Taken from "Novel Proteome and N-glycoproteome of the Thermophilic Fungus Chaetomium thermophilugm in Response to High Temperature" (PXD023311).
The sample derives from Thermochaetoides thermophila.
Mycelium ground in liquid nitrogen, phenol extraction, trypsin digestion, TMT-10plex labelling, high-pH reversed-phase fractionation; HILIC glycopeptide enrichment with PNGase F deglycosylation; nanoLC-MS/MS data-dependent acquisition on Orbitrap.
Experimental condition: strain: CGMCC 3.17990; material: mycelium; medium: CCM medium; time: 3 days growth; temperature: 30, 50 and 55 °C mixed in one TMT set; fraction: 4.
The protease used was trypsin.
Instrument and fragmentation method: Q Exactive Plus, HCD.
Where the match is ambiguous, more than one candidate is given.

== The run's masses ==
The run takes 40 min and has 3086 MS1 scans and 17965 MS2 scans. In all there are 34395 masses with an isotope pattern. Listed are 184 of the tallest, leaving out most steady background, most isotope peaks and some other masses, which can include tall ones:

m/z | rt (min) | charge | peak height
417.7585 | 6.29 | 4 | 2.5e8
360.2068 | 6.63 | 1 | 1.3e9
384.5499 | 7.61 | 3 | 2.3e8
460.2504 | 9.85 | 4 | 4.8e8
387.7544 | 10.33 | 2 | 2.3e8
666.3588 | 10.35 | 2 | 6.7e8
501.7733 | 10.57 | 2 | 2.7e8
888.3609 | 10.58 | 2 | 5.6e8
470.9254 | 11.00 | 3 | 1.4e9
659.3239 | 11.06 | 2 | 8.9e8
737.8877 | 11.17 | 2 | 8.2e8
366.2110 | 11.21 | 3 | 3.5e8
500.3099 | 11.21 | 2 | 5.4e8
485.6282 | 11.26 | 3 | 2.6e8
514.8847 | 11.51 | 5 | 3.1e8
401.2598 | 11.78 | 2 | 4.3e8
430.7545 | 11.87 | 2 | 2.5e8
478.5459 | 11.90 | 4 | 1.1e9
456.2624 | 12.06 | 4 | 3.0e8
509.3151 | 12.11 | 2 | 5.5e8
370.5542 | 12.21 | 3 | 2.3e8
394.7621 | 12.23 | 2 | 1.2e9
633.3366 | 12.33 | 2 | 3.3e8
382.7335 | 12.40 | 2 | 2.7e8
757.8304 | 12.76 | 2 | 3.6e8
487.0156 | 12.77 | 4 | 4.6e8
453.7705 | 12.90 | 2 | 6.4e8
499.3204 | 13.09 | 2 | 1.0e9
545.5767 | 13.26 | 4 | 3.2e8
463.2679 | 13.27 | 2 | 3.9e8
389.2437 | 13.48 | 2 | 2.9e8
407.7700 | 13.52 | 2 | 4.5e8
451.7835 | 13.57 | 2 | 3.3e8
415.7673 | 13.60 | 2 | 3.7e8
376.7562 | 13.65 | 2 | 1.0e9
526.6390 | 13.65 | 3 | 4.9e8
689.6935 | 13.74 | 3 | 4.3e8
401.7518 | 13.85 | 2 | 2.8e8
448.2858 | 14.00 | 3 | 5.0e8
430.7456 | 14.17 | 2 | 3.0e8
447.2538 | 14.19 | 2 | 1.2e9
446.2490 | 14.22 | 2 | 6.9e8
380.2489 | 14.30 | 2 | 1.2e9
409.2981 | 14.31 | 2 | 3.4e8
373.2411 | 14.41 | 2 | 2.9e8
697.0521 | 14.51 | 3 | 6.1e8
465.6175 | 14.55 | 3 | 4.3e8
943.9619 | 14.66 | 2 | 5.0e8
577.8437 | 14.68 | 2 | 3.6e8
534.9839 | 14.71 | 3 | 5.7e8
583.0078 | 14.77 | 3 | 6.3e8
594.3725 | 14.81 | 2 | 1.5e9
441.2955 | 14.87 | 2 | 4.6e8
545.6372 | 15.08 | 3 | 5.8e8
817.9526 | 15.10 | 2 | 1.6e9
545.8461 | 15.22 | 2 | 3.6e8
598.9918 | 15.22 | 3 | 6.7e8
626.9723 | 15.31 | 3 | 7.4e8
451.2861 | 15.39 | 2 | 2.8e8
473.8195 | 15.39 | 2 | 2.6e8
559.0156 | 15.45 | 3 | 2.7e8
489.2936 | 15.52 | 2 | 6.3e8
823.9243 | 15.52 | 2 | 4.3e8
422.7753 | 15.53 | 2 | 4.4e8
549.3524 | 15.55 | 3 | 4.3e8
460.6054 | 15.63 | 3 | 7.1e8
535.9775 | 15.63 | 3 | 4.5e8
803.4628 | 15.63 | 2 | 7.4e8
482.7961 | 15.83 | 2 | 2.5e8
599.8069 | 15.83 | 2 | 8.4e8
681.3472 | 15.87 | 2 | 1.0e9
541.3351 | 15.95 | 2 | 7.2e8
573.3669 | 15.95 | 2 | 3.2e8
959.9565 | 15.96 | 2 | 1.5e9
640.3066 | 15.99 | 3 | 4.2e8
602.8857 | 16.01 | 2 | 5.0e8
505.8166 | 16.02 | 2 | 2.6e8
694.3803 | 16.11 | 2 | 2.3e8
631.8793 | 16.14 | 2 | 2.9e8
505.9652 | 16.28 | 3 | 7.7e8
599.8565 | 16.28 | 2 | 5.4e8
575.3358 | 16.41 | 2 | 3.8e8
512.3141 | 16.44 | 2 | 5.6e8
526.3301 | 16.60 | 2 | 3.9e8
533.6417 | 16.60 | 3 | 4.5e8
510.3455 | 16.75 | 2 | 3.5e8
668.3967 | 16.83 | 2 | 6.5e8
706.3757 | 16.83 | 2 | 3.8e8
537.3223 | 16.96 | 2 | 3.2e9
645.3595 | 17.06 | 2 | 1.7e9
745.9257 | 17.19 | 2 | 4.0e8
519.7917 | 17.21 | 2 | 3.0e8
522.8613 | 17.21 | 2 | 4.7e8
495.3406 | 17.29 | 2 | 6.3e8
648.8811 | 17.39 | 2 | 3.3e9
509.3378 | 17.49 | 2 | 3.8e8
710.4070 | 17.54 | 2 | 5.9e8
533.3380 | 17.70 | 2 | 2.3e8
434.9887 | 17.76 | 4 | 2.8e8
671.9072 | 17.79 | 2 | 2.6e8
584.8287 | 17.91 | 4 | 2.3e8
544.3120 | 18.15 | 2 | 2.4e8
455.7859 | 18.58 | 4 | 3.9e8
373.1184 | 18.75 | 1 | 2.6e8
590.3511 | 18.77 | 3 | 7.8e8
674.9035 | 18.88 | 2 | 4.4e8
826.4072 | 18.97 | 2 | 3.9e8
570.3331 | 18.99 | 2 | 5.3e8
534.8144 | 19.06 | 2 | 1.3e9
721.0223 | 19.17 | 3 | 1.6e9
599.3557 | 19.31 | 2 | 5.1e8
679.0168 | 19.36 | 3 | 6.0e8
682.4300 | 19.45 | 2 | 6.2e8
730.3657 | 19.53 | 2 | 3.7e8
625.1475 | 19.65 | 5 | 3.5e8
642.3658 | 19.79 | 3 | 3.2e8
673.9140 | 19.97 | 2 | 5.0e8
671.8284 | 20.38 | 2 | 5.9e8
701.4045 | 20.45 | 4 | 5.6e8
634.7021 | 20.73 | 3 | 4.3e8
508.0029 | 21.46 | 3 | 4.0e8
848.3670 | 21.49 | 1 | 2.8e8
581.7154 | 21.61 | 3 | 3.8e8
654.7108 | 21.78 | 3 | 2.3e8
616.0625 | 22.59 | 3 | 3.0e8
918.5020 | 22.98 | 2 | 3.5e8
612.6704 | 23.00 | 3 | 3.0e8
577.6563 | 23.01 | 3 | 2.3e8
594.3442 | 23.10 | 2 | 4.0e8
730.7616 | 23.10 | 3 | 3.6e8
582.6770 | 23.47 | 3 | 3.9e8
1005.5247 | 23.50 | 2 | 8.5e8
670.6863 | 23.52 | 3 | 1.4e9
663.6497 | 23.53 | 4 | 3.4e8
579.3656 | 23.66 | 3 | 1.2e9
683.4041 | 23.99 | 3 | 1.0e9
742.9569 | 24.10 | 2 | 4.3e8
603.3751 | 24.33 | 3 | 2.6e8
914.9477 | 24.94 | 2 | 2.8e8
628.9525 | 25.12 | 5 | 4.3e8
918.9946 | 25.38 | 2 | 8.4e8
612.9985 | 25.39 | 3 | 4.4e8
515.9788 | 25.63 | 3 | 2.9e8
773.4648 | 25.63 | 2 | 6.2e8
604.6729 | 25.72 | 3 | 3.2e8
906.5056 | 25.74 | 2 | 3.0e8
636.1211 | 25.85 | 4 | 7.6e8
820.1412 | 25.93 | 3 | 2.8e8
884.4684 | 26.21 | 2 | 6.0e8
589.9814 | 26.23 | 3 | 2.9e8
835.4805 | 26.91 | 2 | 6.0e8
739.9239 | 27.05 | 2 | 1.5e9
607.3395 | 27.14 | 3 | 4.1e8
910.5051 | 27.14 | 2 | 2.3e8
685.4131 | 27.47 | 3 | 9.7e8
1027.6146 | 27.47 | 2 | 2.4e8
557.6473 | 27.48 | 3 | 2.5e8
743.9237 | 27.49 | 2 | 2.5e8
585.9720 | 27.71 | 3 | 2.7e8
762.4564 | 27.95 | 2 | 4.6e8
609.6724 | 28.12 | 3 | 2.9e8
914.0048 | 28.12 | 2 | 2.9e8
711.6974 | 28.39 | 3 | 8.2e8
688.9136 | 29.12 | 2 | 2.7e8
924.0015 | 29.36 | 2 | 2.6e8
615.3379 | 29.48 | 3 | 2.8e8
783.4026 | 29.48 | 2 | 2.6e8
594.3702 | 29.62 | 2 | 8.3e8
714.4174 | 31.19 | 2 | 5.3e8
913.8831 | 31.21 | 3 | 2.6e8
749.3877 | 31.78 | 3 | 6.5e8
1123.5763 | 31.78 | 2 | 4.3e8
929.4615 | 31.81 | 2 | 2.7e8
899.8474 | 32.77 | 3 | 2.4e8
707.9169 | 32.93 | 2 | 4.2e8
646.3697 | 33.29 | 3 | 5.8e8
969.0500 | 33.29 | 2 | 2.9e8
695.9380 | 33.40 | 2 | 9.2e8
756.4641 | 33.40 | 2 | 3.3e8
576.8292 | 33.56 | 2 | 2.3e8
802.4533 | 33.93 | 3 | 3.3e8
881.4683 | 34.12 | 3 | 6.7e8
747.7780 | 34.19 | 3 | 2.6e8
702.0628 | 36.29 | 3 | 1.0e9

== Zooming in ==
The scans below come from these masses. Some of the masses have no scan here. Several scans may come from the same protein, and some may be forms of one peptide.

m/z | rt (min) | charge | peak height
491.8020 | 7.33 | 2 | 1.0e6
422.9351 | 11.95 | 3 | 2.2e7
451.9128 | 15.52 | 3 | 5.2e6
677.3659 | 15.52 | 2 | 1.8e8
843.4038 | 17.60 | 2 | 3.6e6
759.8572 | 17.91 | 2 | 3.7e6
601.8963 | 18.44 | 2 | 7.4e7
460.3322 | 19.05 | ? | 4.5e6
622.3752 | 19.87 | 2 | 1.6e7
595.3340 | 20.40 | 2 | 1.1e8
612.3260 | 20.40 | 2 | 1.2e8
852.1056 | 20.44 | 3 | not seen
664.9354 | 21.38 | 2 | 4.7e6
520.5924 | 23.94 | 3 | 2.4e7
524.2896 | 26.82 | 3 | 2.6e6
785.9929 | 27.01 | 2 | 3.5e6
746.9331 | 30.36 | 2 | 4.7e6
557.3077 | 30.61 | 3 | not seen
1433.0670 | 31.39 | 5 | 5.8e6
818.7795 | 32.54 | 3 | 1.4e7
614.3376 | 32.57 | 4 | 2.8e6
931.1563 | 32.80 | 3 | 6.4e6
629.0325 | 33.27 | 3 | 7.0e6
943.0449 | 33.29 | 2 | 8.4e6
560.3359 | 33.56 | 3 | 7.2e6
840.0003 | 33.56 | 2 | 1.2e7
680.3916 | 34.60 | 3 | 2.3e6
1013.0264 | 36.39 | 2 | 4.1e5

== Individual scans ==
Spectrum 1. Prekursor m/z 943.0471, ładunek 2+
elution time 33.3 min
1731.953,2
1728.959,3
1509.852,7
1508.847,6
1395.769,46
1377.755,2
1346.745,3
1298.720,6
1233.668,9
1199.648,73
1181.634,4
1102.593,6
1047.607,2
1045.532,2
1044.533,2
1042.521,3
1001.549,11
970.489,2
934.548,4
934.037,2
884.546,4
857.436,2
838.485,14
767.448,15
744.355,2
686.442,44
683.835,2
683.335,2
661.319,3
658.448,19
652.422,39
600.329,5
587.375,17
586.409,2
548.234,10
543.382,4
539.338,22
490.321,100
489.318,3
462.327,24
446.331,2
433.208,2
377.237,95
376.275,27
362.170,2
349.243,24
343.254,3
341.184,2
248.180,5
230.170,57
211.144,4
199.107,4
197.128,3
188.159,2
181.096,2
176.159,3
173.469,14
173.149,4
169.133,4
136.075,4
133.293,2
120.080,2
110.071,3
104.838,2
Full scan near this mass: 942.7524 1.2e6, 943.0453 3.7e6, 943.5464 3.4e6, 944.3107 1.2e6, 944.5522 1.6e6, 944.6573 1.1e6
Marked peaks: y1 (376.28), y2 (539.34), y3 (652.42), y4 (767.45), y5 (838.49), y6 (1001.55), y7 (1102.59), y8 (1199.65), y8 2+ (600.33), y9 (1298.72), y10 (1395.77), y11 (1508.85), b1 (377.24), b2 (490.32), b3 (587.38), b4 (686.44), b6 (884.55), b7 (1047.61), b9 (1233.67), b10 (1346.75), y8-H2O (1181.63), y10-H2O (1377.76), a1 (349.24), a2 (462.33), a4 (658.45), precursor-H2O 2+ (934.04), int(PV-CO) (169.13), int(PT-H2O) (181.10), int(PV) (197.13), int(PT) (199.11), int(LP) (211.14), int(PTY) (362.17), int(PTYA) (433.21), int(PTYAD) (548.23), int(PTYADL) (661.32), F immonium (120.08), Y immonium (136.08), whole tag (230.17), y11 isotope (1509.85)
Sequences that fit: {"[TMT6plex]-FLPVPTYADLYK[TMT6plex]": "99%"}

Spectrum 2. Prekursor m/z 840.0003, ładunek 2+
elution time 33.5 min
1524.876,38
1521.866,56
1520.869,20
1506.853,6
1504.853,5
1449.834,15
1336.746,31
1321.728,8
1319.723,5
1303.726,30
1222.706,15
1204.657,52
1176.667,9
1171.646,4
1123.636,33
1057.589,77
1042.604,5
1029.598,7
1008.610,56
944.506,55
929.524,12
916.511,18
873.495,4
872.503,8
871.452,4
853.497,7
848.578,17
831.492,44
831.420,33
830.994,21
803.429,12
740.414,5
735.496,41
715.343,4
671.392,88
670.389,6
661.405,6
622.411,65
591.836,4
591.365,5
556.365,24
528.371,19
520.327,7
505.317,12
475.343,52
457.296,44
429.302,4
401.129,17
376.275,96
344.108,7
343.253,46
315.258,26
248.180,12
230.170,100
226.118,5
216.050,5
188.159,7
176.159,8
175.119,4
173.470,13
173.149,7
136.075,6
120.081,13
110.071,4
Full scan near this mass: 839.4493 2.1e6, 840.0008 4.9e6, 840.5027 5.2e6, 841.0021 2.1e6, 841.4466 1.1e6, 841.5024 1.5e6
Marked peaks: y1 (376.28), y2 (475.34), y3 (622.41), y4 (735.50), y5 (848.58), y6 (1008.61), y7 (1123.64), y8 (1222.71), y9 (1336.75), b1 (343.25), b2 (457.30), b3 (556.37), b4 (671.39), b5 (831.42), b6 (944.51), b7 (1057.59), b8 (1204.66), b9 (1303.73), y9-NH3 (1319.72), a1 (315.26), a2 (429.30), a3 (528.37), a5 (803.43), a6 (916.51), a7 (1029.60), a8 (1176.67), precursor-H2O 2+ (830.99), precursor-NH3 2+ (831.49), F immonium (120.08), whole tag (230.17)
Sequences that fit: {"[TMT6plex]-LNVDC[Carbamidomethyl]LLFVK[TMT6plex]": "99%"}

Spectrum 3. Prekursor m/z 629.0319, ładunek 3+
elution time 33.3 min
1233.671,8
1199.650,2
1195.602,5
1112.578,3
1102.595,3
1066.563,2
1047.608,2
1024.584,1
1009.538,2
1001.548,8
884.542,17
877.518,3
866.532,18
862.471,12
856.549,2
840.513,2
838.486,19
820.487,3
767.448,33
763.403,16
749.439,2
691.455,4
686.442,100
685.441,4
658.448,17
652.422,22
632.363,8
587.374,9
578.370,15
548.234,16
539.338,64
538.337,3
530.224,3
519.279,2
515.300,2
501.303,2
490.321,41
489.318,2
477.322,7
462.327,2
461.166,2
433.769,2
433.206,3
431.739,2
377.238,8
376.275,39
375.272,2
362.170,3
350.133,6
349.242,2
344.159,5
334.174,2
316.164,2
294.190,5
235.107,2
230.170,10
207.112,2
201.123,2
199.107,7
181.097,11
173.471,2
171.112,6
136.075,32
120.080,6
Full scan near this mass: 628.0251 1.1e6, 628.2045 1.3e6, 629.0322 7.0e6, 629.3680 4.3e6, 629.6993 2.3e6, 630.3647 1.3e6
The same neutral mass as scan 1, in a different charge state and at about the same time. Recurring here: scan 1's y1, y2, y3, y4, y5, y6, y7 and y8.
Marked peaks: y1 (376.28), y2 (539.34), y3 (652.42), y4 (767.45), y5 (838.49), y6 (1001.55), y7 (1102.60), y8 (1199.65), b1 (377.24), b2 (490.32), b3 (587.37), b4 (686.44), b6 (884.54), b7 (1047.61), b9 (1233.67), y4-H2O (749.44), b6-H2O (866.53), a1 (349.24), a2 (462.33), a4 (658.45), a6 (856.55), int(PT-CO) (171.11), int(PT-H2O) (181.10), int(PT) (199.11), int(YA-CO) (207.11), int(YA) (235.11), int(PTY-H2O) (344.16), int(YAD) (350.13), int(PTY) (362.17), int(PTYA) (433.21), int(PTYAD) (548.23), F immonium (120.08), Y immonium (136.08), whole tag (230.17)
Sequences that fit: {"[TMT6plex]-FLPVPTYADLYK[TMT6plex]": "99%"}

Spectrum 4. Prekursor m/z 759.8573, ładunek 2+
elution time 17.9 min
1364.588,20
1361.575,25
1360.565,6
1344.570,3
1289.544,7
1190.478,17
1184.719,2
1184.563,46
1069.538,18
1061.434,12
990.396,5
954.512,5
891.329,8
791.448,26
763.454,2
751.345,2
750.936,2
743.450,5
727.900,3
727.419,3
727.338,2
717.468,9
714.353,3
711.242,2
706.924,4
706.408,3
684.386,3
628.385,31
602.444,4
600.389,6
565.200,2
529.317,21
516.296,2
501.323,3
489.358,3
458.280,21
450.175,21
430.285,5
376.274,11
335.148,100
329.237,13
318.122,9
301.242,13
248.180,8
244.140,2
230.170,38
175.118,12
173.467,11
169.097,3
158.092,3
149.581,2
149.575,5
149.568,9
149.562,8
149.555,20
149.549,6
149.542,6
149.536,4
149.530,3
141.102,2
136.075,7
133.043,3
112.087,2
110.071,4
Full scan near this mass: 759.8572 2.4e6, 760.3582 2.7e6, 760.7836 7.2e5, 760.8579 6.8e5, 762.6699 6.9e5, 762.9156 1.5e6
Marked peaks: y1 (175.12), y2 (335.15), y3 (450.18), y4 (565.20), y6 (891.33), y7 (990.40), y8 (1061.43), y9 (1190.48), b1 (329.24), b2 (458.28), b3 (529.32), b4 (628.39), b5 (791.45), b6 (954.51), b7 (1069.54), b8 (1184.56), y1-NH3 (158.09), y2-NH3 (318.12), y5-NH3 (711.24), a1 (301.24), a2 (430.29), a3 (501.32), a4 (600.39), a5 (763.45), precursor-NH3 2+ (751.35), R-NH3 immonium (112.09), C(cam) immonium (133.04), Y immonium (136.08), whole tag (230.17)
Sequences that fit: {"[TMT6plex]-VEAVYYDDC[Carbamidomethyl]R": "99%"}

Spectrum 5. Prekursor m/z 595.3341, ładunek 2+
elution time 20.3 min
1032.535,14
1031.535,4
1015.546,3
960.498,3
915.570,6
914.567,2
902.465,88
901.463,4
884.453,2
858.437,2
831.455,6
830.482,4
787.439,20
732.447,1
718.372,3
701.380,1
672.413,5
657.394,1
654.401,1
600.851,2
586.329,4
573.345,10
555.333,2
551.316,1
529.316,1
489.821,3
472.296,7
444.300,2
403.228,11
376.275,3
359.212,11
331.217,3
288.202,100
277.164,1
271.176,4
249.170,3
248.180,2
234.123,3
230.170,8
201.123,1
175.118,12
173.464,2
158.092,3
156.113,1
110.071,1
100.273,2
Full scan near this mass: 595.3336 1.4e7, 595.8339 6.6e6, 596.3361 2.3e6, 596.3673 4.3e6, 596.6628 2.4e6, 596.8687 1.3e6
Marked peaks: y1 (175.12), y2 (288.20), y3 (403.23), y6 (718.37), y7 (831.46), b1 (359.21), b2 (472.30), b3 (573.35), b4 (672.41), b5 (787.44), b6 (902.47), b7 (1015.55), y1-NH3 (158.09), y2-NH3 (271.18), b3-H2O (555.33), b4-H2O (654.40), b6-H2O (884.45), a1 (331.22), a2 (444.30), precursor-H2O 2+ (586.33), int(TV) (201.12), whole tag (230.17)
Sequences that fit: {"[TMT6plex]-ELTVDDLR": "99%"}

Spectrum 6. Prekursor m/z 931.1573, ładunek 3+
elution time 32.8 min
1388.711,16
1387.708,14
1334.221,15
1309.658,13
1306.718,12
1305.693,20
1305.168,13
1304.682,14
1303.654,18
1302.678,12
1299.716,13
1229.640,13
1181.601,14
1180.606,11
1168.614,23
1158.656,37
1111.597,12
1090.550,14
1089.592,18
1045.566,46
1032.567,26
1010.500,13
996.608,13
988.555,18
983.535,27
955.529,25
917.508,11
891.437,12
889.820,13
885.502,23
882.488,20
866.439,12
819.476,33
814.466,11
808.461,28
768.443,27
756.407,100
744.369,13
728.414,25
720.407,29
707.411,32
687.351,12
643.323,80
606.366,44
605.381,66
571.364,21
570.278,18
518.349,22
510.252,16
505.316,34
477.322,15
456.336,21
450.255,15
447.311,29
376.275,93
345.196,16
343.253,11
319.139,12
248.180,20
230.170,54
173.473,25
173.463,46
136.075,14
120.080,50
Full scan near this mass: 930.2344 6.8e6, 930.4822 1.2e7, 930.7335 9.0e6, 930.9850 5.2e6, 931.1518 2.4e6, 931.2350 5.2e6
Marked peaks: y1 (376.28), y2 (447.31), y3 (518.35), y4 (605.38), y5 (768.44), y6 (882.49), y7 (983.54), y8 (1111.60), y9 (1168.61), b1 (343.25), b2 (456.34), b3 (571.36), b7 (917.51), b8 (988.56), b9 (1045.57), b10 (1158.66), int(FGN) (319.14), F immonium (120.08), Y immonium (136.08), whole tag (230.17)
Sequences that fit: {"[TMT6plex]-IIN[Deamidated]TSSAAGLFGNFGQTNYSAAK[TMT6plex]": "99%"}

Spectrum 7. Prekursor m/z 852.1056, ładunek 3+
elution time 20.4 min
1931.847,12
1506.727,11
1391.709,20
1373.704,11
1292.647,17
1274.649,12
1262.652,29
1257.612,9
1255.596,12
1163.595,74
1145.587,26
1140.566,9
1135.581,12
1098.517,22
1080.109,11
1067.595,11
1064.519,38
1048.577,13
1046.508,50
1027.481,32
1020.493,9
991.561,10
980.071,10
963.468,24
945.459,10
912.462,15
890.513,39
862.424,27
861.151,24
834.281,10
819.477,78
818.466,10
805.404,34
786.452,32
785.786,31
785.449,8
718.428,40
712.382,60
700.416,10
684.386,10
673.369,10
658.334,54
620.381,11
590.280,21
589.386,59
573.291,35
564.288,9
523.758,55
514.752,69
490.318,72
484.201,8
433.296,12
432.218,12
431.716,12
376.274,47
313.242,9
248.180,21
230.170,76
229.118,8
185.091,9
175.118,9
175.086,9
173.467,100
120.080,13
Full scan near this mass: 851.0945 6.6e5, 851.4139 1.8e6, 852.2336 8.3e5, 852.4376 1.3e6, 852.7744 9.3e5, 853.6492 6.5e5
Marked peaks: y1 (376.27), y2 (490.32), y3 (589.39), y4 (718.43), y5 (819.48), y6 (890.51), y7 (991.56), y8 (1048.58), y10 (1292.65), b4 (658.33), b5 (805.40), b6 (862.42), b7 (963.47), b8 (1064.52), b9 (1163.60), b10 (1262.65), b11 (1391.71), b12 (1506.73), y4-H2O (700.42), y10-H2O (1274.65), b7-H2O (945.46), b8-H2O (1046.51), b9-H2O (1145.59), int(VE) (229.12), F immonium (120.08), whole tag (230.17)
Sequences that fit: {"[TMT6plex]-DQGQFGTTVVEDGTATEVNK[TMT6plex]": "99%"}

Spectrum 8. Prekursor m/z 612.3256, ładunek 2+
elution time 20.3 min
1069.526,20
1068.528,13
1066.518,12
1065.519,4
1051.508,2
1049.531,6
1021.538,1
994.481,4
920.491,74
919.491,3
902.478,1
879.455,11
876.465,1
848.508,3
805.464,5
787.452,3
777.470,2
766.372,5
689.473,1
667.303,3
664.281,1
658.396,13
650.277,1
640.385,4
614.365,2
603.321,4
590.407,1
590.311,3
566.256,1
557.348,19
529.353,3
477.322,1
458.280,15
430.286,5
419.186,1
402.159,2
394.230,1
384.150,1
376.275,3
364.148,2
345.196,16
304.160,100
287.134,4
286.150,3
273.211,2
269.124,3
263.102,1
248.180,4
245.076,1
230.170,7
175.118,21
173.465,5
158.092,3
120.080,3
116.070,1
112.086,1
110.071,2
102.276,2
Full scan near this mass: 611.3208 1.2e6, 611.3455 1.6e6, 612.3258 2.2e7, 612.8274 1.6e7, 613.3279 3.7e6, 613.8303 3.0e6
Marked peaks: y1 (175.12), y2 (304.16), y3 (419.19), y4 (566.26), y5 (667.30), y6 (766.37), y7 (879.46), b1 (345.20), b2 (458.28), b3 (557.35), b4 (658.40), b5 (805.46), b6 (920.49), b7 (1049.53), y1-NH3 (158.09), y2-H2O (286.15), y2-NH3 (287.13), y3-NH3 (402.16), y5-NH3 (650.28), b4-H2O (640.39), b5-H2O (787.45), b6-H2O (902.48), a2 (430.29), a3 (529.35), a5 (777.47), a7 (1021.54), precursor-H2O 2+ (603.32), int(DE) (245.08), int(FD) (263.10), int(TFD) (364.15), R-NH3 immonium (112.09), F immonium (120.08), whole tag (230.17)
Sequences that fit: {"[TMT6plex]-DIVTFDER": "99%"}

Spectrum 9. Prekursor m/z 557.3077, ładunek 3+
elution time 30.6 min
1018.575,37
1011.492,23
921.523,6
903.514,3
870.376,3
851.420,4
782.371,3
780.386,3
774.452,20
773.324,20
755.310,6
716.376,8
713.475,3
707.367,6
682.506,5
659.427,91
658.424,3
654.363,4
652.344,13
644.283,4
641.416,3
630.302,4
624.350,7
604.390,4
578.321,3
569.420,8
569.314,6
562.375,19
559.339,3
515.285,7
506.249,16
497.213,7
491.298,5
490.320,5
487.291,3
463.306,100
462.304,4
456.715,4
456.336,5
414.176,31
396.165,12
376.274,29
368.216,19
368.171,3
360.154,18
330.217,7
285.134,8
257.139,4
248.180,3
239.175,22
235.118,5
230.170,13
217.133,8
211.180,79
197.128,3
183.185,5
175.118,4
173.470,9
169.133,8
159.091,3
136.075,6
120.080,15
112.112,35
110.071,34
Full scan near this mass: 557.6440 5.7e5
Marked peaks: no ion series assigned
Sequences that fit: unassigned

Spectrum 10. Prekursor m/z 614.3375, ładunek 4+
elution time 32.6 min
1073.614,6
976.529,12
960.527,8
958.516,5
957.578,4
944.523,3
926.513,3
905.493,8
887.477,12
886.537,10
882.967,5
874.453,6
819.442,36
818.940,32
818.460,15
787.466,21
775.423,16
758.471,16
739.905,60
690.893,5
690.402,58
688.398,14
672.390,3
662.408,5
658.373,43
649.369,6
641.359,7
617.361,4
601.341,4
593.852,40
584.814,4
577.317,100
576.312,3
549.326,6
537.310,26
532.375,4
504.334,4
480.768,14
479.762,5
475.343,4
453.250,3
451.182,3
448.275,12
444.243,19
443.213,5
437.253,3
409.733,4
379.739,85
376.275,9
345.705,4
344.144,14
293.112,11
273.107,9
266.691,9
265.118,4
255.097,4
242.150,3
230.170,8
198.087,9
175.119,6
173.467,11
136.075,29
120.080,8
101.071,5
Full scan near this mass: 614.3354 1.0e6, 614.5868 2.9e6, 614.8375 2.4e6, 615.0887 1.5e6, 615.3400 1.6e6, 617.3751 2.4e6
Marked peaks: y1 (175.12), y2 (532.38), y2 2+ (266.69), y4 (758.47), y4 2+ (379.74), y5 2+ (437.25), y6 (960.53), y6 2+ (480.77), y7 (1073.61), y7 2+ (537.31), y8 2+ (593.85), y9 2+ (658.37), y10 2+ (739.91), y11 2+ (775.42), y12 2+ (818.94), y13 2+ (882.97), b2 (448.28), b3 (577.32), b4 (690.40), b5 (818.46), b6 (905.49), b7 (976.53), y9-H2O 2+ (649.37), y13-NH3 2+ (874.45), b4-H2O (672.39), b6-H2O (887.48), b7-H2O (958.52), a3 (549.33), a4 (662.41), int(IQ) (242.15), int(YE-CO) (265.12), int(YE) (293.11), int(SAYE) (451.18), Q immonium (101.07), F immonium (120.08), Y immonium (136.08), whole tag (230.17), y12 2+ isotope (819.44)
Sequences that fit: {"[TMT6plex]-FAEIQSAYEILSDPEK[TMT6plex]R": "99%"}

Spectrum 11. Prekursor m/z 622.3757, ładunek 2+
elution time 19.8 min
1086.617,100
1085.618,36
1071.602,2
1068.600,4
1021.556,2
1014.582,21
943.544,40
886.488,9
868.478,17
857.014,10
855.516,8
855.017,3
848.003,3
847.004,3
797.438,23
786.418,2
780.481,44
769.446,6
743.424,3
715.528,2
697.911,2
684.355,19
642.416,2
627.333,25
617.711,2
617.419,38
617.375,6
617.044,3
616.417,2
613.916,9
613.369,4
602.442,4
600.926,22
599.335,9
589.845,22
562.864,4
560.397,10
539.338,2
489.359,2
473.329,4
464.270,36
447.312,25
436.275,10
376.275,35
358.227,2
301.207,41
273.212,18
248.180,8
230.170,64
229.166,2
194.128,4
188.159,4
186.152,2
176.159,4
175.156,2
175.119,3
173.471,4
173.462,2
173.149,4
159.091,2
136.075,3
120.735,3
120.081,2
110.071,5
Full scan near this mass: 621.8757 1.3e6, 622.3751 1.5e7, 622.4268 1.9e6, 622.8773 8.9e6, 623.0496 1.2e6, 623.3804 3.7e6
Marked peaks: y1 (376.28), y2 (447.31), y3 (560.40), y4 (617.42), y5 (780.48), y6 (943.54), b1 (301.21), b2 (464.27), b3 (627.33), b4 (684.36), b5 (797.44), b6 (868.48), a1 (273.21), a2 (436.28), a3 (599.34), a5 (769.45), precursor-H2O 2+ (613.37), Y immonium (136.08), whole tag (230.17)
Sequences that fit: {"[TMT6plex]-AYYGLAK[TMT6plex]": "99%"}

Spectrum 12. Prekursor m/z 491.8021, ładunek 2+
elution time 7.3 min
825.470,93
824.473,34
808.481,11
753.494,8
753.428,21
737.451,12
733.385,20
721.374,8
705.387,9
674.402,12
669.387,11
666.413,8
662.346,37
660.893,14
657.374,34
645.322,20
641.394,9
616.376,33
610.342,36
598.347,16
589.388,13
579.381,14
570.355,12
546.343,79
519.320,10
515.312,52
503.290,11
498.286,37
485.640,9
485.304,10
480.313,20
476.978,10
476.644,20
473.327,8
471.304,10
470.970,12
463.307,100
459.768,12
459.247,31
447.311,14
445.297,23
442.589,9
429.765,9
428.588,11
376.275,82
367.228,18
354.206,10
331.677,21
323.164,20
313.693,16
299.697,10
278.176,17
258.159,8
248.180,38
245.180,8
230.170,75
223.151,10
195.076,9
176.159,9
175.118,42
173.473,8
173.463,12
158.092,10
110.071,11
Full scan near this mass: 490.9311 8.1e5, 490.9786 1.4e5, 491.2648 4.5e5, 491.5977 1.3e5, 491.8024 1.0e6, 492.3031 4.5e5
Marked peaks: y1 (175.12), y5 (503.29), y6 (616.38), b1 (367.23), b2 (480.31), b3 (579.38), b4 (666.41), b5 (737.45), b6 (808.48), y1-NH3 (158.09), H immonium (110.07), whole tag (230.17)
Sequences that fit: {"[TMT6plex]-HLVSAAR": "90%"}

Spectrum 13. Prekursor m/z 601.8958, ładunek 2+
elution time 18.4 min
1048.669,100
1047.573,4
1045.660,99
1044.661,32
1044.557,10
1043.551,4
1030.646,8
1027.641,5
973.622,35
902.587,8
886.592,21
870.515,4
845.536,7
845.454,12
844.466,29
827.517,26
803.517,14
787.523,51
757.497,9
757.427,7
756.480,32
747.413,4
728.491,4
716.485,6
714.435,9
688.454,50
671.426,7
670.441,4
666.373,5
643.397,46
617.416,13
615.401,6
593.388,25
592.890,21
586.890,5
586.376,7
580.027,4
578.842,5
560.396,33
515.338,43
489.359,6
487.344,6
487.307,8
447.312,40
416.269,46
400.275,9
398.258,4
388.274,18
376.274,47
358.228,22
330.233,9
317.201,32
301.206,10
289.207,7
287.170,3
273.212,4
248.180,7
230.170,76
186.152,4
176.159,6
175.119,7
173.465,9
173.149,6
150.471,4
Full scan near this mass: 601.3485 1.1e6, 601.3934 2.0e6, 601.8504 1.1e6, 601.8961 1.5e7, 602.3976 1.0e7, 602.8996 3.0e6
Marked peaks: y1 (376.27), y2 (447.31), y3 (560.40), y4 (688.45), y5 (787.52), y6 (886.59), b1 (317.20), b2 (416.27), b3 (515.34), b4 (643.40), b5 (756.48), b6 (827.52), y4-H2O (670.44), y4-NH3 (671.43), b2-H2O (398.26), a1 (289.21), a2 (388.27), a3 (487.34), a4 (615.40), a5 (728.49), precursor-H2O 2+ (592.89), precursor-NH3 2+ (593.39), whole tag (230.17)
Sequences that fit: {"[TMT6plex]-SVVQLAK[TMT6plex]": "99%"}

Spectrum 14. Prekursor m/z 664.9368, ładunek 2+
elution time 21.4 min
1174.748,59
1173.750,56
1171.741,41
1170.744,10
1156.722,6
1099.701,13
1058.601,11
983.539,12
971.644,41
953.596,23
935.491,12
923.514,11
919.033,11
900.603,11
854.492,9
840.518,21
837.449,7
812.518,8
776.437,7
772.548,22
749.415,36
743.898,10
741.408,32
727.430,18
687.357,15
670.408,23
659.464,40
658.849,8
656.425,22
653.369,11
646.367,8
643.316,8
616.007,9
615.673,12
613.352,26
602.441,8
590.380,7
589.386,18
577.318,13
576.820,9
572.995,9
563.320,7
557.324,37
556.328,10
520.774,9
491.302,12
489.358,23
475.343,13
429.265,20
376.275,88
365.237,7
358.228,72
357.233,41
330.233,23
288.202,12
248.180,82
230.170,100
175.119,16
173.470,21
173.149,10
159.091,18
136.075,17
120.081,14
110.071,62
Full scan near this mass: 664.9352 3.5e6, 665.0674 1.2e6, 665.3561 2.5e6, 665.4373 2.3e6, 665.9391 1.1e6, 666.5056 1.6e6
Marked peaks: y1 (376.28), y2 (489.36), y3 (602.44), y4 (659.46), y4 2+ (330.23), y5 (772.55), y6 (900.60), y7 (971.64), b1 (358.23), b2 (429.27), b3 (557.32), b4 (670.41), b5 (727.43), b6 (840.52), b7 (953.60), a6 (812.52), precursor-NH3 2+ (656.43), whole tag (230.17)
Sequences that fit: {"[TMT6plex]-QAQLGLIK[TMT6plex]": "99%"}

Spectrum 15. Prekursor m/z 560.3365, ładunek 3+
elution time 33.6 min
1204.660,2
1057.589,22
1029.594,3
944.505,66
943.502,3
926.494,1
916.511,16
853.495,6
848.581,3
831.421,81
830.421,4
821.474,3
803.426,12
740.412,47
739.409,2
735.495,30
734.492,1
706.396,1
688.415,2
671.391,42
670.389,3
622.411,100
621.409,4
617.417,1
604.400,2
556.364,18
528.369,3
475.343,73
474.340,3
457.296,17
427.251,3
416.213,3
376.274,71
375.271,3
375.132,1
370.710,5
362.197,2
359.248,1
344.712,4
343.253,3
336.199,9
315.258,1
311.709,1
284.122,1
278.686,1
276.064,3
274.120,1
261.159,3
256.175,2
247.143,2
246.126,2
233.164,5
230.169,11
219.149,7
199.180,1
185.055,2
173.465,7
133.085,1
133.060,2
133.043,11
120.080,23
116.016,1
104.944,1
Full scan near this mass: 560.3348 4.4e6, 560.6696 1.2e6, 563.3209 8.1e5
Same neutral mass as scan 2, in a different charge state and at about the same time. Shared peaks include that scan's b6, b7, b8, y1, y2, y3, y4 and y5.
Marked peaks: y1 (376.27), y2 (475.34), y3 (622.41), y3 2+ (311.71), y4 (735.50), y5 (848.58), b1 (343.25), b2 (457.30), b3 (556.36), b4 (671.39), b5 (831.42), b6 (944.51), b7 (1057.59), b8 (1204.66), y1-NH3 (359.25), y3-H2O (604.40), b6-H2O (926.49), a1 (315.26), a3 (528.37), a5 (803.43), a6 (916.51), a7 (1029.59), int(FV-CO) (219.15), int(LF-CO) (233.16), int(C[Carbamidomethyl]L-CO) (246.13), int(FV) (247.14), int(LF) (261.16), int(C[Carbamidomethyl]L) (274.12), int(DC[Carbamidomethyl]) (276.06), int(VDC[Carbamidomethyl]) (375.13), F immonium (120.08), C(cam) immonium (133.04), whole tag (230.17)
Sequences that fit: {"[TMT6plex]-LNVDC[Carbamidomethyl]LLFVK[TMT6plex]": "99%"}

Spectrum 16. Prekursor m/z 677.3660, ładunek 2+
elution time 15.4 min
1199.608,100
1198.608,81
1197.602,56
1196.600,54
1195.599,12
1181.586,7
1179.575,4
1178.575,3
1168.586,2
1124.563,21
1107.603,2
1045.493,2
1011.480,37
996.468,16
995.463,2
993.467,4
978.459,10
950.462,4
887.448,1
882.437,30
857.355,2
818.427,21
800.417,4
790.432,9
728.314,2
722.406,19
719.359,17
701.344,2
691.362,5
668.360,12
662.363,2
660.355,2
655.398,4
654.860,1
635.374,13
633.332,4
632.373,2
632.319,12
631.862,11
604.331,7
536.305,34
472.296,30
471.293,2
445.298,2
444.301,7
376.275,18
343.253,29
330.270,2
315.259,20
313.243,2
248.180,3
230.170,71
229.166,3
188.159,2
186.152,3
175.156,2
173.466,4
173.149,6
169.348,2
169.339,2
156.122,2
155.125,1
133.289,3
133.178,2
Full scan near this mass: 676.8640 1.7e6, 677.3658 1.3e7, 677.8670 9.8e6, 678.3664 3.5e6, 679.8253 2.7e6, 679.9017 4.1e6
Marked peaks: y1 (376.28), y2 (536.31), y3 (635.37), y4 (722.41), y5 (882.44), y6 (1011.48), b1 (343.25), b2 (472.30), b4 (719.36), b5 (818.43), b6 (978.46), y6-H2O (993.47), b4-H2O (701.34), b5-H2O (800.42), a1 (315.26), a2 (444.30), a3 (604.33), a4 (691.36), a5 (790.43), a6 (950.46), precursor-H2O 2+ (668.36), whole tag (230.17)
Sequences that fit: {"[TMT6plex]-LEC[Carbamidomethyl]SVC[Carbamidomethyl]K[TMT6plex]": "99%"}

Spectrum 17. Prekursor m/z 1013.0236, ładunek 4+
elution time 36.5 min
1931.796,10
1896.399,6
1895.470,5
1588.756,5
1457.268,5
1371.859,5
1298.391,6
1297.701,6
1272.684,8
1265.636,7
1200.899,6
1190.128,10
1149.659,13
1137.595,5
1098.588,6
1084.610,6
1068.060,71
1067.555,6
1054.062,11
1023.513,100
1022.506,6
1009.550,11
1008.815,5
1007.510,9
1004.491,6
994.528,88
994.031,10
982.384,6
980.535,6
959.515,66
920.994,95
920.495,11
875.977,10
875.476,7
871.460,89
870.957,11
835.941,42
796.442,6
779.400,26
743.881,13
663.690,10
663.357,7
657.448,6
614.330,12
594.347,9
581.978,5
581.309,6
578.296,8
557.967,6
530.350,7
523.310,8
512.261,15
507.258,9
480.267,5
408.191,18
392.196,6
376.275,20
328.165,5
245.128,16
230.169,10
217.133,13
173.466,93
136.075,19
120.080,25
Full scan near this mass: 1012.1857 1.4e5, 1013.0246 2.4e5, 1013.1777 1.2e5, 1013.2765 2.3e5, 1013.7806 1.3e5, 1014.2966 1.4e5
Marked peaks: y1 (376.28), y2 (523.31), y3 (594.35), y7 (1023.51), y7 2+ (512.26), y9 (1265.64), b8 2+ (743.88), b9 2+ (779.40), b10 2+ (835.94), b11 2+ (871.46), b12 2+ (920.99), b13 2+ (994.53), b14 2+ (1068.06), b16 2+ (1190.13), y3-CH4SO (530.35), y7-CH4SO (959.52), y10-CH4SO (1272.68), y16-NH3 2+ (1022.51), int(FP-CO) (217.13), int(FP) (245.13), int(FFP) (392.20), int(PFY) (408.19), int(PFYV) (507.26), int(PFYVA) (578.30), F immonium (120.08), Y immonium (136.08), whole tag (230.17)
Sequences that fit: {"[TMT6plex]-TDK[TMT6plex]YQYNDALAVFFPFYVAAEIPSNMAM[Oxidation]K[TMT6plex] picked at isotope +1": "90%"}

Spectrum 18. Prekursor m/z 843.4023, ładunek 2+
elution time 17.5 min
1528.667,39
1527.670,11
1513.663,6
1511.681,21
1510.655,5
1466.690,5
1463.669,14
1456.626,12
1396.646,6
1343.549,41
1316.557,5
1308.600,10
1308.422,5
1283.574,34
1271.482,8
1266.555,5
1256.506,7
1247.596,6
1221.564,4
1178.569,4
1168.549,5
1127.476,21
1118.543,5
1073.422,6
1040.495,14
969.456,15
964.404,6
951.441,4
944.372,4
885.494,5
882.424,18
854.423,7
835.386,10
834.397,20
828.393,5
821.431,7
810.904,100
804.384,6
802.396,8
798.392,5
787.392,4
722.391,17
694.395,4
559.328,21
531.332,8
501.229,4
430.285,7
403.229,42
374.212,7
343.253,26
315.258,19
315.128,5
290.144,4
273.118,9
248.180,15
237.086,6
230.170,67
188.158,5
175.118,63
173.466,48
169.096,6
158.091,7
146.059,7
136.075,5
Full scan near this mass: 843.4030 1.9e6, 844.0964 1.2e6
Marked peaks: y1 (175.12), y2 (290.14), y3 (403.23), y7 (804.38), y8 (964.40), y9 (1127.48), y10 (1256.51), y11 (1343.55), b1 (343.25), b2 (430.29), b3 (559.33), b4 (722.39), b5 (882.42), b6 (969.46), b7 (1040.50), b8 (1168.55), b9 (1283.57), b10 (1396.65), b11 (1511.68), y1-NH3 (158.09), y2-NH3 (273.12), y4-NH3 (501.23), b6-H2O (951.44), b9-NH3 (1266.56), a1 (315.26), a3 (531.33), a4 (694.40), a5 (854.42), precursor-H2O 2+ (834.40), int(AQD) (315.13), Y immonium (136.08), whole tag (230.17)
Sequences that fit: {"[TMT6plex]-LSEYC[Carbamidomethyl]SAQDIDR": "99%"}

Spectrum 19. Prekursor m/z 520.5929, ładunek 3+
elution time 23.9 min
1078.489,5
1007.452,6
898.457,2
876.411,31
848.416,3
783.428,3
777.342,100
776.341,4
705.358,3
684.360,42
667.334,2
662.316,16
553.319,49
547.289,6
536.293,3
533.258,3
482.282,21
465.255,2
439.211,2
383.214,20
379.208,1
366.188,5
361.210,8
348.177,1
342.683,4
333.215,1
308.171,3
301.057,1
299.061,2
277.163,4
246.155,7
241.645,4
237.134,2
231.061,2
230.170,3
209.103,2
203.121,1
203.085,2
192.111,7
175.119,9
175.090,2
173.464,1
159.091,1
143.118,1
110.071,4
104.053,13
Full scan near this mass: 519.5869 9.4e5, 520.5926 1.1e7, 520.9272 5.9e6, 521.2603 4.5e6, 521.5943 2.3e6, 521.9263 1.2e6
Marked peaks: y1 (175.12), y2 (246.16), y3 (383.21), y3 2+ (192.11), y4 (482.28), y4 2+ (241.65), y5 (553.32), y5 2+ (277.16), y6 (684.36), y6 2+ (342.68), y7 (783.43), y8 (898.46), b1 (361.21), b2 (547.29), b3 (662.32), b4 (777.34), b5 (876.41), b6 (1007.45), b7 (1078.49), y3-NH3 (366.19), y4-NH3 (465.26), y5-NH3 (536.29), y6-NH3 (667.33), a1 (333.22), a5 (848.42), int(MA-CO) (175.09), int(MA) (203.09), int(HA) (209.10), int(DD) (231.06), int(VH) (237.13), int(AVH) (308.17), int(AVHA) (379.21), int(MAVH) (439.21), M immonium (104.05), H immonium (110.07), W immonium (159.09), whole tag (230.17)
Sequences that fit: {"[TMT6plex]-MWDDVMAVHAR": "99%"}

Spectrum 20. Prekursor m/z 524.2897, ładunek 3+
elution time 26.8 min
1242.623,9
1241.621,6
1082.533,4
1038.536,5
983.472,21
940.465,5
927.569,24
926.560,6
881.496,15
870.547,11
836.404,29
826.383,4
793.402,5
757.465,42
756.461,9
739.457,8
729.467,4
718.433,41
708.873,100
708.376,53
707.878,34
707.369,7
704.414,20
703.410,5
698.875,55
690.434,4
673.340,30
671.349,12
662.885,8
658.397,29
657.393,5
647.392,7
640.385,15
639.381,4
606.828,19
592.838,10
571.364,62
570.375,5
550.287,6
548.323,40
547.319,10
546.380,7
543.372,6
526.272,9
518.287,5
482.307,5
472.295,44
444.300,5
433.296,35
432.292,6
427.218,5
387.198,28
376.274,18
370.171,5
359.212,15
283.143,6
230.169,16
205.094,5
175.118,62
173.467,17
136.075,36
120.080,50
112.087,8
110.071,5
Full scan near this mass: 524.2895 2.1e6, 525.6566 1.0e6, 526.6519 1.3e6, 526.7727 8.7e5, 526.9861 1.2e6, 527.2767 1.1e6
Marked peaks: y1 (175.12), y3 (387.20), y6 2+ (427.22), y8 2+ (550.29), y9 2+ (606.83), b1 (359.21), b2 (472.30), b3 (571.36), b4 (718.43), b5 (881.50), b7 2+ (592.84), b9 2+ (698.88), y3-NH3 (370.17), y4-NH3 (526.27), y5-NH3 (673.34), y6-NH3 (836.40), y7-NH3 (983.47), y8-NH3 (1082.53), a2 (444.30), a3 (543.37), a4 (690.43), precursor-H2O 3+ (518.29), R-NH3 immonium (112.09), F immonium (120.08), Y immonium (136.08), whole tag (230.17)
Sequences that fit: {"[TMT6plex]-ELVFYFRPDR": "99%"}

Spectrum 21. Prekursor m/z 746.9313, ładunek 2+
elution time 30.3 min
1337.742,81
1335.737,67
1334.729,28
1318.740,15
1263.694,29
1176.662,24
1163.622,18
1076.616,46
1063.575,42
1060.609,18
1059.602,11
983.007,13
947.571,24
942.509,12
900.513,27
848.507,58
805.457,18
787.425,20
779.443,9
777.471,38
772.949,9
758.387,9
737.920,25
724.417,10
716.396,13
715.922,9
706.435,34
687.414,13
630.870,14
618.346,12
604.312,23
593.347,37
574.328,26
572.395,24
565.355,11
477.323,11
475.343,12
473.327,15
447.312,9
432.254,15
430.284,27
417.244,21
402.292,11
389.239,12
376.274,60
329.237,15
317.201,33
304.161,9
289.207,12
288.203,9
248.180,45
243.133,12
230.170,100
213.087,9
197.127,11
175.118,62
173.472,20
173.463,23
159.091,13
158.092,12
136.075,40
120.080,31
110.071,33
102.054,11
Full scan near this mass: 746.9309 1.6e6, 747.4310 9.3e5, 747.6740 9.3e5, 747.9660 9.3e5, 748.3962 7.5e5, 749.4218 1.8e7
Marked peaks: y1 (175.12), y2 (304.16), y3 (417.24), y6 (716.40), y7 (787.43), y8 (900.51), y9 (1063.58), y10 (1176.66), b1 (317.20), b2 (430.28), b3 (593.35), b4 (706.44), b5 (777.47), b6 (848.51), b7 (947.57), b8 (1076.62), b10 (1318.74), y1-NH3 (158.09), a1 (289.21), a2 (402.29), a3 (565.36), precursor-H2O 2+ (737.92), int(EL) (243.13), E immonium (102.05), Y immonium (136.08), whole tag (230.17)
Sequences that fit: {"[TMT6plex]-SLYLAAVELER": "99%"}

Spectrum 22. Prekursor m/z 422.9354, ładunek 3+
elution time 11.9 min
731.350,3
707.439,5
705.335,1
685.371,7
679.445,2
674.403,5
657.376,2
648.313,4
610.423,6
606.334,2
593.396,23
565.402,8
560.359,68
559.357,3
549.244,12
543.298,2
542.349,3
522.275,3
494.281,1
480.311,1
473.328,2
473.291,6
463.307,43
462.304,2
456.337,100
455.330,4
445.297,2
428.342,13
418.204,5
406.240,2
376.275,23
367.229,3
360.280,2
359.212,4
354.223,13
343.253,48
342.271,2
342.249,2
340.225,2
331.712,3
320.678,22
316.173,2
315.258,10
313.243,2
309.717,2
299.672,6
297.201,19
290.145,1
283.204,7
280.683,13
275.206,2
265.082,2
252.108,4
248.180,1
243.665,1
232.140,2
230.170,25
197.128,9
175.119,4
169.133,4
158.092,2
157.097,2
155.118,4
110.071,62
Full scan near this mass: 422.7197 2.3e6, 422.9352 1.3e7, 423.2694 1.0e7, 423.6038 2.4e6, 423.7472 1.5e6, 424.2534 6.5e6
Marked peaks: y1 (376.28), y2 (463.31), y3 (560.36), y3 2+ (280.68), y4 (674.40), b1 (343.25), b2 (456.34), b3 (593.40), b3 2+ (297.20), b4 (707.44), b4 2+ (354.22), y2-H2O (445.30), y3-H2O (542.35), y4-NH3 (657.38), a1 (315.26), a2 (428.34), a3 (565.40), a4 (679.45), int(HN) (252.11), H immonium (110.07), whole tag (230.17)
Sequences that fit: {"[TMT6plex]-LIHNPSK[TMT6plex]": "75%", "[TMT6plex]-LLHNPSK[TMT6plex]": "25%"}
The I/L forms fit the peaks equally well.

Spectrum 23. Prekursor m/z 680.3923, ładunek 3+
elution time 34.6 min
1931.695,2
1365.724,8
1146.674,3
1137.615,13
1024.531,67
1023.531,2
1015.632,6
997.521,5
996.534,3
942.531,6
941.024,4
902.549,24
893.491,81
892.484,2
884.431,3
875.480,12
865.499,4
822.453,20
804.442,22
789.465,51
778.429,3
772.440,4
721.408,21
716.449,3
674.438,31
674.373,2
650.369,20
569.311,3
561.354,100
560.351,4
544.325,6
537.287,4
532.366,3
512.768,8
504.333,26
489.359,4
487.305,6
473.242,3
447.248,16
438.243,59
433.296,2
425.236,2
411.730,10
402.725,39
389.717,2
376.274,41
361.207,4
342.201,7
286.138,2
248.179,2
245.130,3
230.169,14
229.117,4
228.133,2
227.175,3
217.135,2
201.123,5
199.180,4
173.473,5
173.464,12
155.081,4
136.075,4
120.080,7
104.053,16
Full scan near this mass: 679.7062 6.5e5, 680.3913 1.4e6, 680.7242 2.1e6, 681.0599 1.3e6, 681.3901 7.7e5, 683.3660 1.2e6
Marked peaks: y1 (376.27), y2 (504.33), y3 (561.35), y4 (674.44), y5 (789.47), y6 (902.55), y7 (1015.63), y8 (1146.67), b3 (537.29), b4 (650.37), b5 (721.41), b6 (822.45), b7 (893.49), b8 (1024.53), b9 (1137.62), b11 (1365.72), y2-NH3 (487.31), y3-NH3 (544.33), y5-NH3 (772.44), b6-H2O (804.44), b7-H2O (875.48), a7 (865.50), a8 (996.53), int(LL-CO) (199.18), int(LD-CO) (201.12), int(ML-CO) (217.14), int(LL) (227.18), int(LD) (229.12), int(ML) (245.13), int(DLG) (286.14), int(LLD) (342.20), int(MLLD) (473.24), M immonium (104.05), Y immonium (136.08), whole tag (230.17)
Sequences that fit: {"[TMT6plex]-SYGLATAMLLDLGQK[TMT6plex]": "99%"}

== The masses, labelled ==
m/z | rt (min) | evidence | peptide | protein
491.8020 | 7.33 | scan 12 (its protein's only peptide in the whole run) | [TMT6plex]-HLVSAAR | TAP42-like protein (G0S579) (rests on one peptide)
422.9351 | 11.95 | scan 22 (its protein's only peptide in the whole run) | [TMT6plex]-LIHNPSK[TMT6plex] (I or L uncertain) | Dolichyl-phosphate-mannose--protein mannosyltransferase (G0SET1) (rests on one peptide)
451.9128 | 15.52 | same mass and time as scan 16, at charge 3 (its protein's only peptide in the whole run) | [TMT6plex]-LEC[Carbamidomethyl]SVC[Carbamidomethyl]K[TMT6plex] | 60S ribosomal protein L44-like protein (G0SBZ6) (rests on one peptide)
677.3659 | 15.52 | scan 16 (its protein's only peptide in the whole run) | [TMT6plex]-LEC[Carbamidomethyl]SVC[Carbamidomethyl]K[TMT6plex] | 60S ribosomal protein L44-like protein (G0SBZ6) (rests on one peptide)
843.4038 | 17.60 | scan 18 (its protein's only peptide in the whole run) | [TMT6plex]-LSEYC[Carbamidomethyl]SAQDIDR | DNA replication licensing factor MCM2 (G0SEB9) (rests on one peptide)
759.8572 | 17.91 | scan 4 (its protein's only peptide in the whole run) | [TMT6plex]-VEAVYYDDC[Carbamidomethyl]R | Uncharacterized protein (G0S8E2) (rests on one peptide)
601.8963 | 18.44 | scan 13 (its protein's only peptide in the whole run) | [TMT6plex]-SVVQLAK[TMT6plex] | Branched-chain-amino-acid aminotransferase (G0SE93) (rests on one peptide)
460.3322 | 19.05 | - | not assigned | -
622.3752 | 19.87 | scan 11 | [TMT6plex]-AYYGLAK[TMT6plex] | DnaJ homolog 1, mitochondrial (G0S3Q7)
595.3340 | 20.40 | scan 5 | [TMT6plex]-ELTVDDLR | AIM41
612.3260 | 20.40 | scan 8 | [TMT6plex]-DIVTFDER | Peroxisomal hydratase-dehydrogenase-epimerase (G0S3V4)
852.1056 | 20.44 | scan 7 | [TMT6plex]-DQGQFGTTVVEDGTATEVNK[TMT6plex] | Pre-mRNA splicing factor prp1-like protein (G0SDA3)
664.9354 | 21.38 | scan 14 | [TMT6plex]-QAQLGLIK[TMT6plex] | Pre-mRNA splicing factor prp1-like protein (G0SDA3)
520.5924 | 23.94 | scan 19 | [TMT6plex]-MWDDVMAVHAR | Peroxisomal hydratase-dehydrogenase-epimerase (G0S3V4)
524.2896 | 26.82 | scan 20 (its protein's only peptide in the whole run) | [TMT6plex]-ELVFYFRPDR | Metallo-beta-lactamase domain-containing protein (G0S1D5) (rests on one peptide)
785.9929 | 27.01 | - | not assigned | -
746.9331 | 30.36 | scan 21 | [TMT6plex]-SLYLAAVELER | Pre-mRNA splicing factor prp1-like protein (G0SDA3)
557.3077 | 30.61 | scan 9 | not assigned | -
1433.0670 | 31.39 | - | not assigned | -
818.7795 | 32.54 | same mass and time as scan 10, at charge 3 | [TMT6plex]-FAEIQSAYEILSDPEK[TMT6plex]R | DnaJ homolog 1, mitochondrial (G0S3Q7)
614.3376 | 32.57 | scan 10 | [TMT6plex]-FAEIQSAYEILSDPEK[TMT6plex]R | DnaJ homolog 1, mitochondrial (G0S3Q7)
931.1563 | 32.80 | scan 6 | [TMT6plex]-IIN[Deamidated]TSSAAGLFGNFGQTNYSAAK[TMT6plex] | Peroxisomal hydratase-dehydrogenase-epimerase (G0S3V4)
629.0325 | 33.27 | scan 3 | [TMT6plex]-FLPVPTYADLYK[TMT6plex] | AIM41
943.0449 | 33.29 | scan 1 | [TMT6plex]-FLPVPTYADLYK[TMT6plex] | AIM41
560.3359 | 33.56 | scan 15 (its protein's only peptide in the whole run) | [TMT6plex]-LNVDC[Carbamidomethyl]LLFVK[TMT6plex] | THUMP domain-containing protein (G0SB11) (rests on one peptide)
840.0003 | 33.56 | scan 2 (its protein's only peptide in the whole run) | [TMT6plex]-LNVDC[Carbamidomethyl]LLFVK[TMT6plex] | THUMP domain-containing protein (G0SB11) (rests on one peptide)
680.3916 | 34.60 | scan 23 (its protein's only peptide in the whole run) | [TMT6plex]-SYGLATAMLLDLGQK[TMT6plex] | GTP cyclohydrolase II (G0SAE5) (rests on one peptide)
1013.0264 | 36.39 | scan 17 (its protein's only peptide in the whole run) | [TMT6plex]-TDK[TMT6plex]YQYNDALAVFFPFYVAAEIPSNMAM[Oxidation]K[TMT6plex] picked at isotope +1 | Putative nicotinamide mononucleotide transmembrane transporter protein (G0SD11) (rests on one peptide)

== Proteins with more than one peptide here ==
- Scans 1, 3 and 5: 2 peptides of Altered inheritance of mitochondria protein 41 (AIM41, G0S860, Chaetomium thermophilum). These scans cover residues 142-149 and 253-264 of its 347 residues.
- Scans 6, 8 and 19: 3 peptides of Peroxisomal hydratase-dehydrogenase-epimerase (CTHT_0039010, G0S3V4, Chaetomium thermophilum). These scans cover residues 145-167, 408-418 and 569-576 of its 892 residues.
- Scans 7, 14 and 21: 3 peptides of Pre-mRNA splicing factor prp1-like protein (CTHT_0051060, G0SDA3, Chaetomium thermophilum). These scans cover residues 51-58, 189-208 and 555-565 of its 920 residues.
- Scans 10 and 11: 2 peptides of DnaJ homolog 1, mitochondrial (CTHT_0030270, G0S3Q7, Chaetomium thermophilum). These scans cover residues 59-65 and 81-97 of its 490 residues.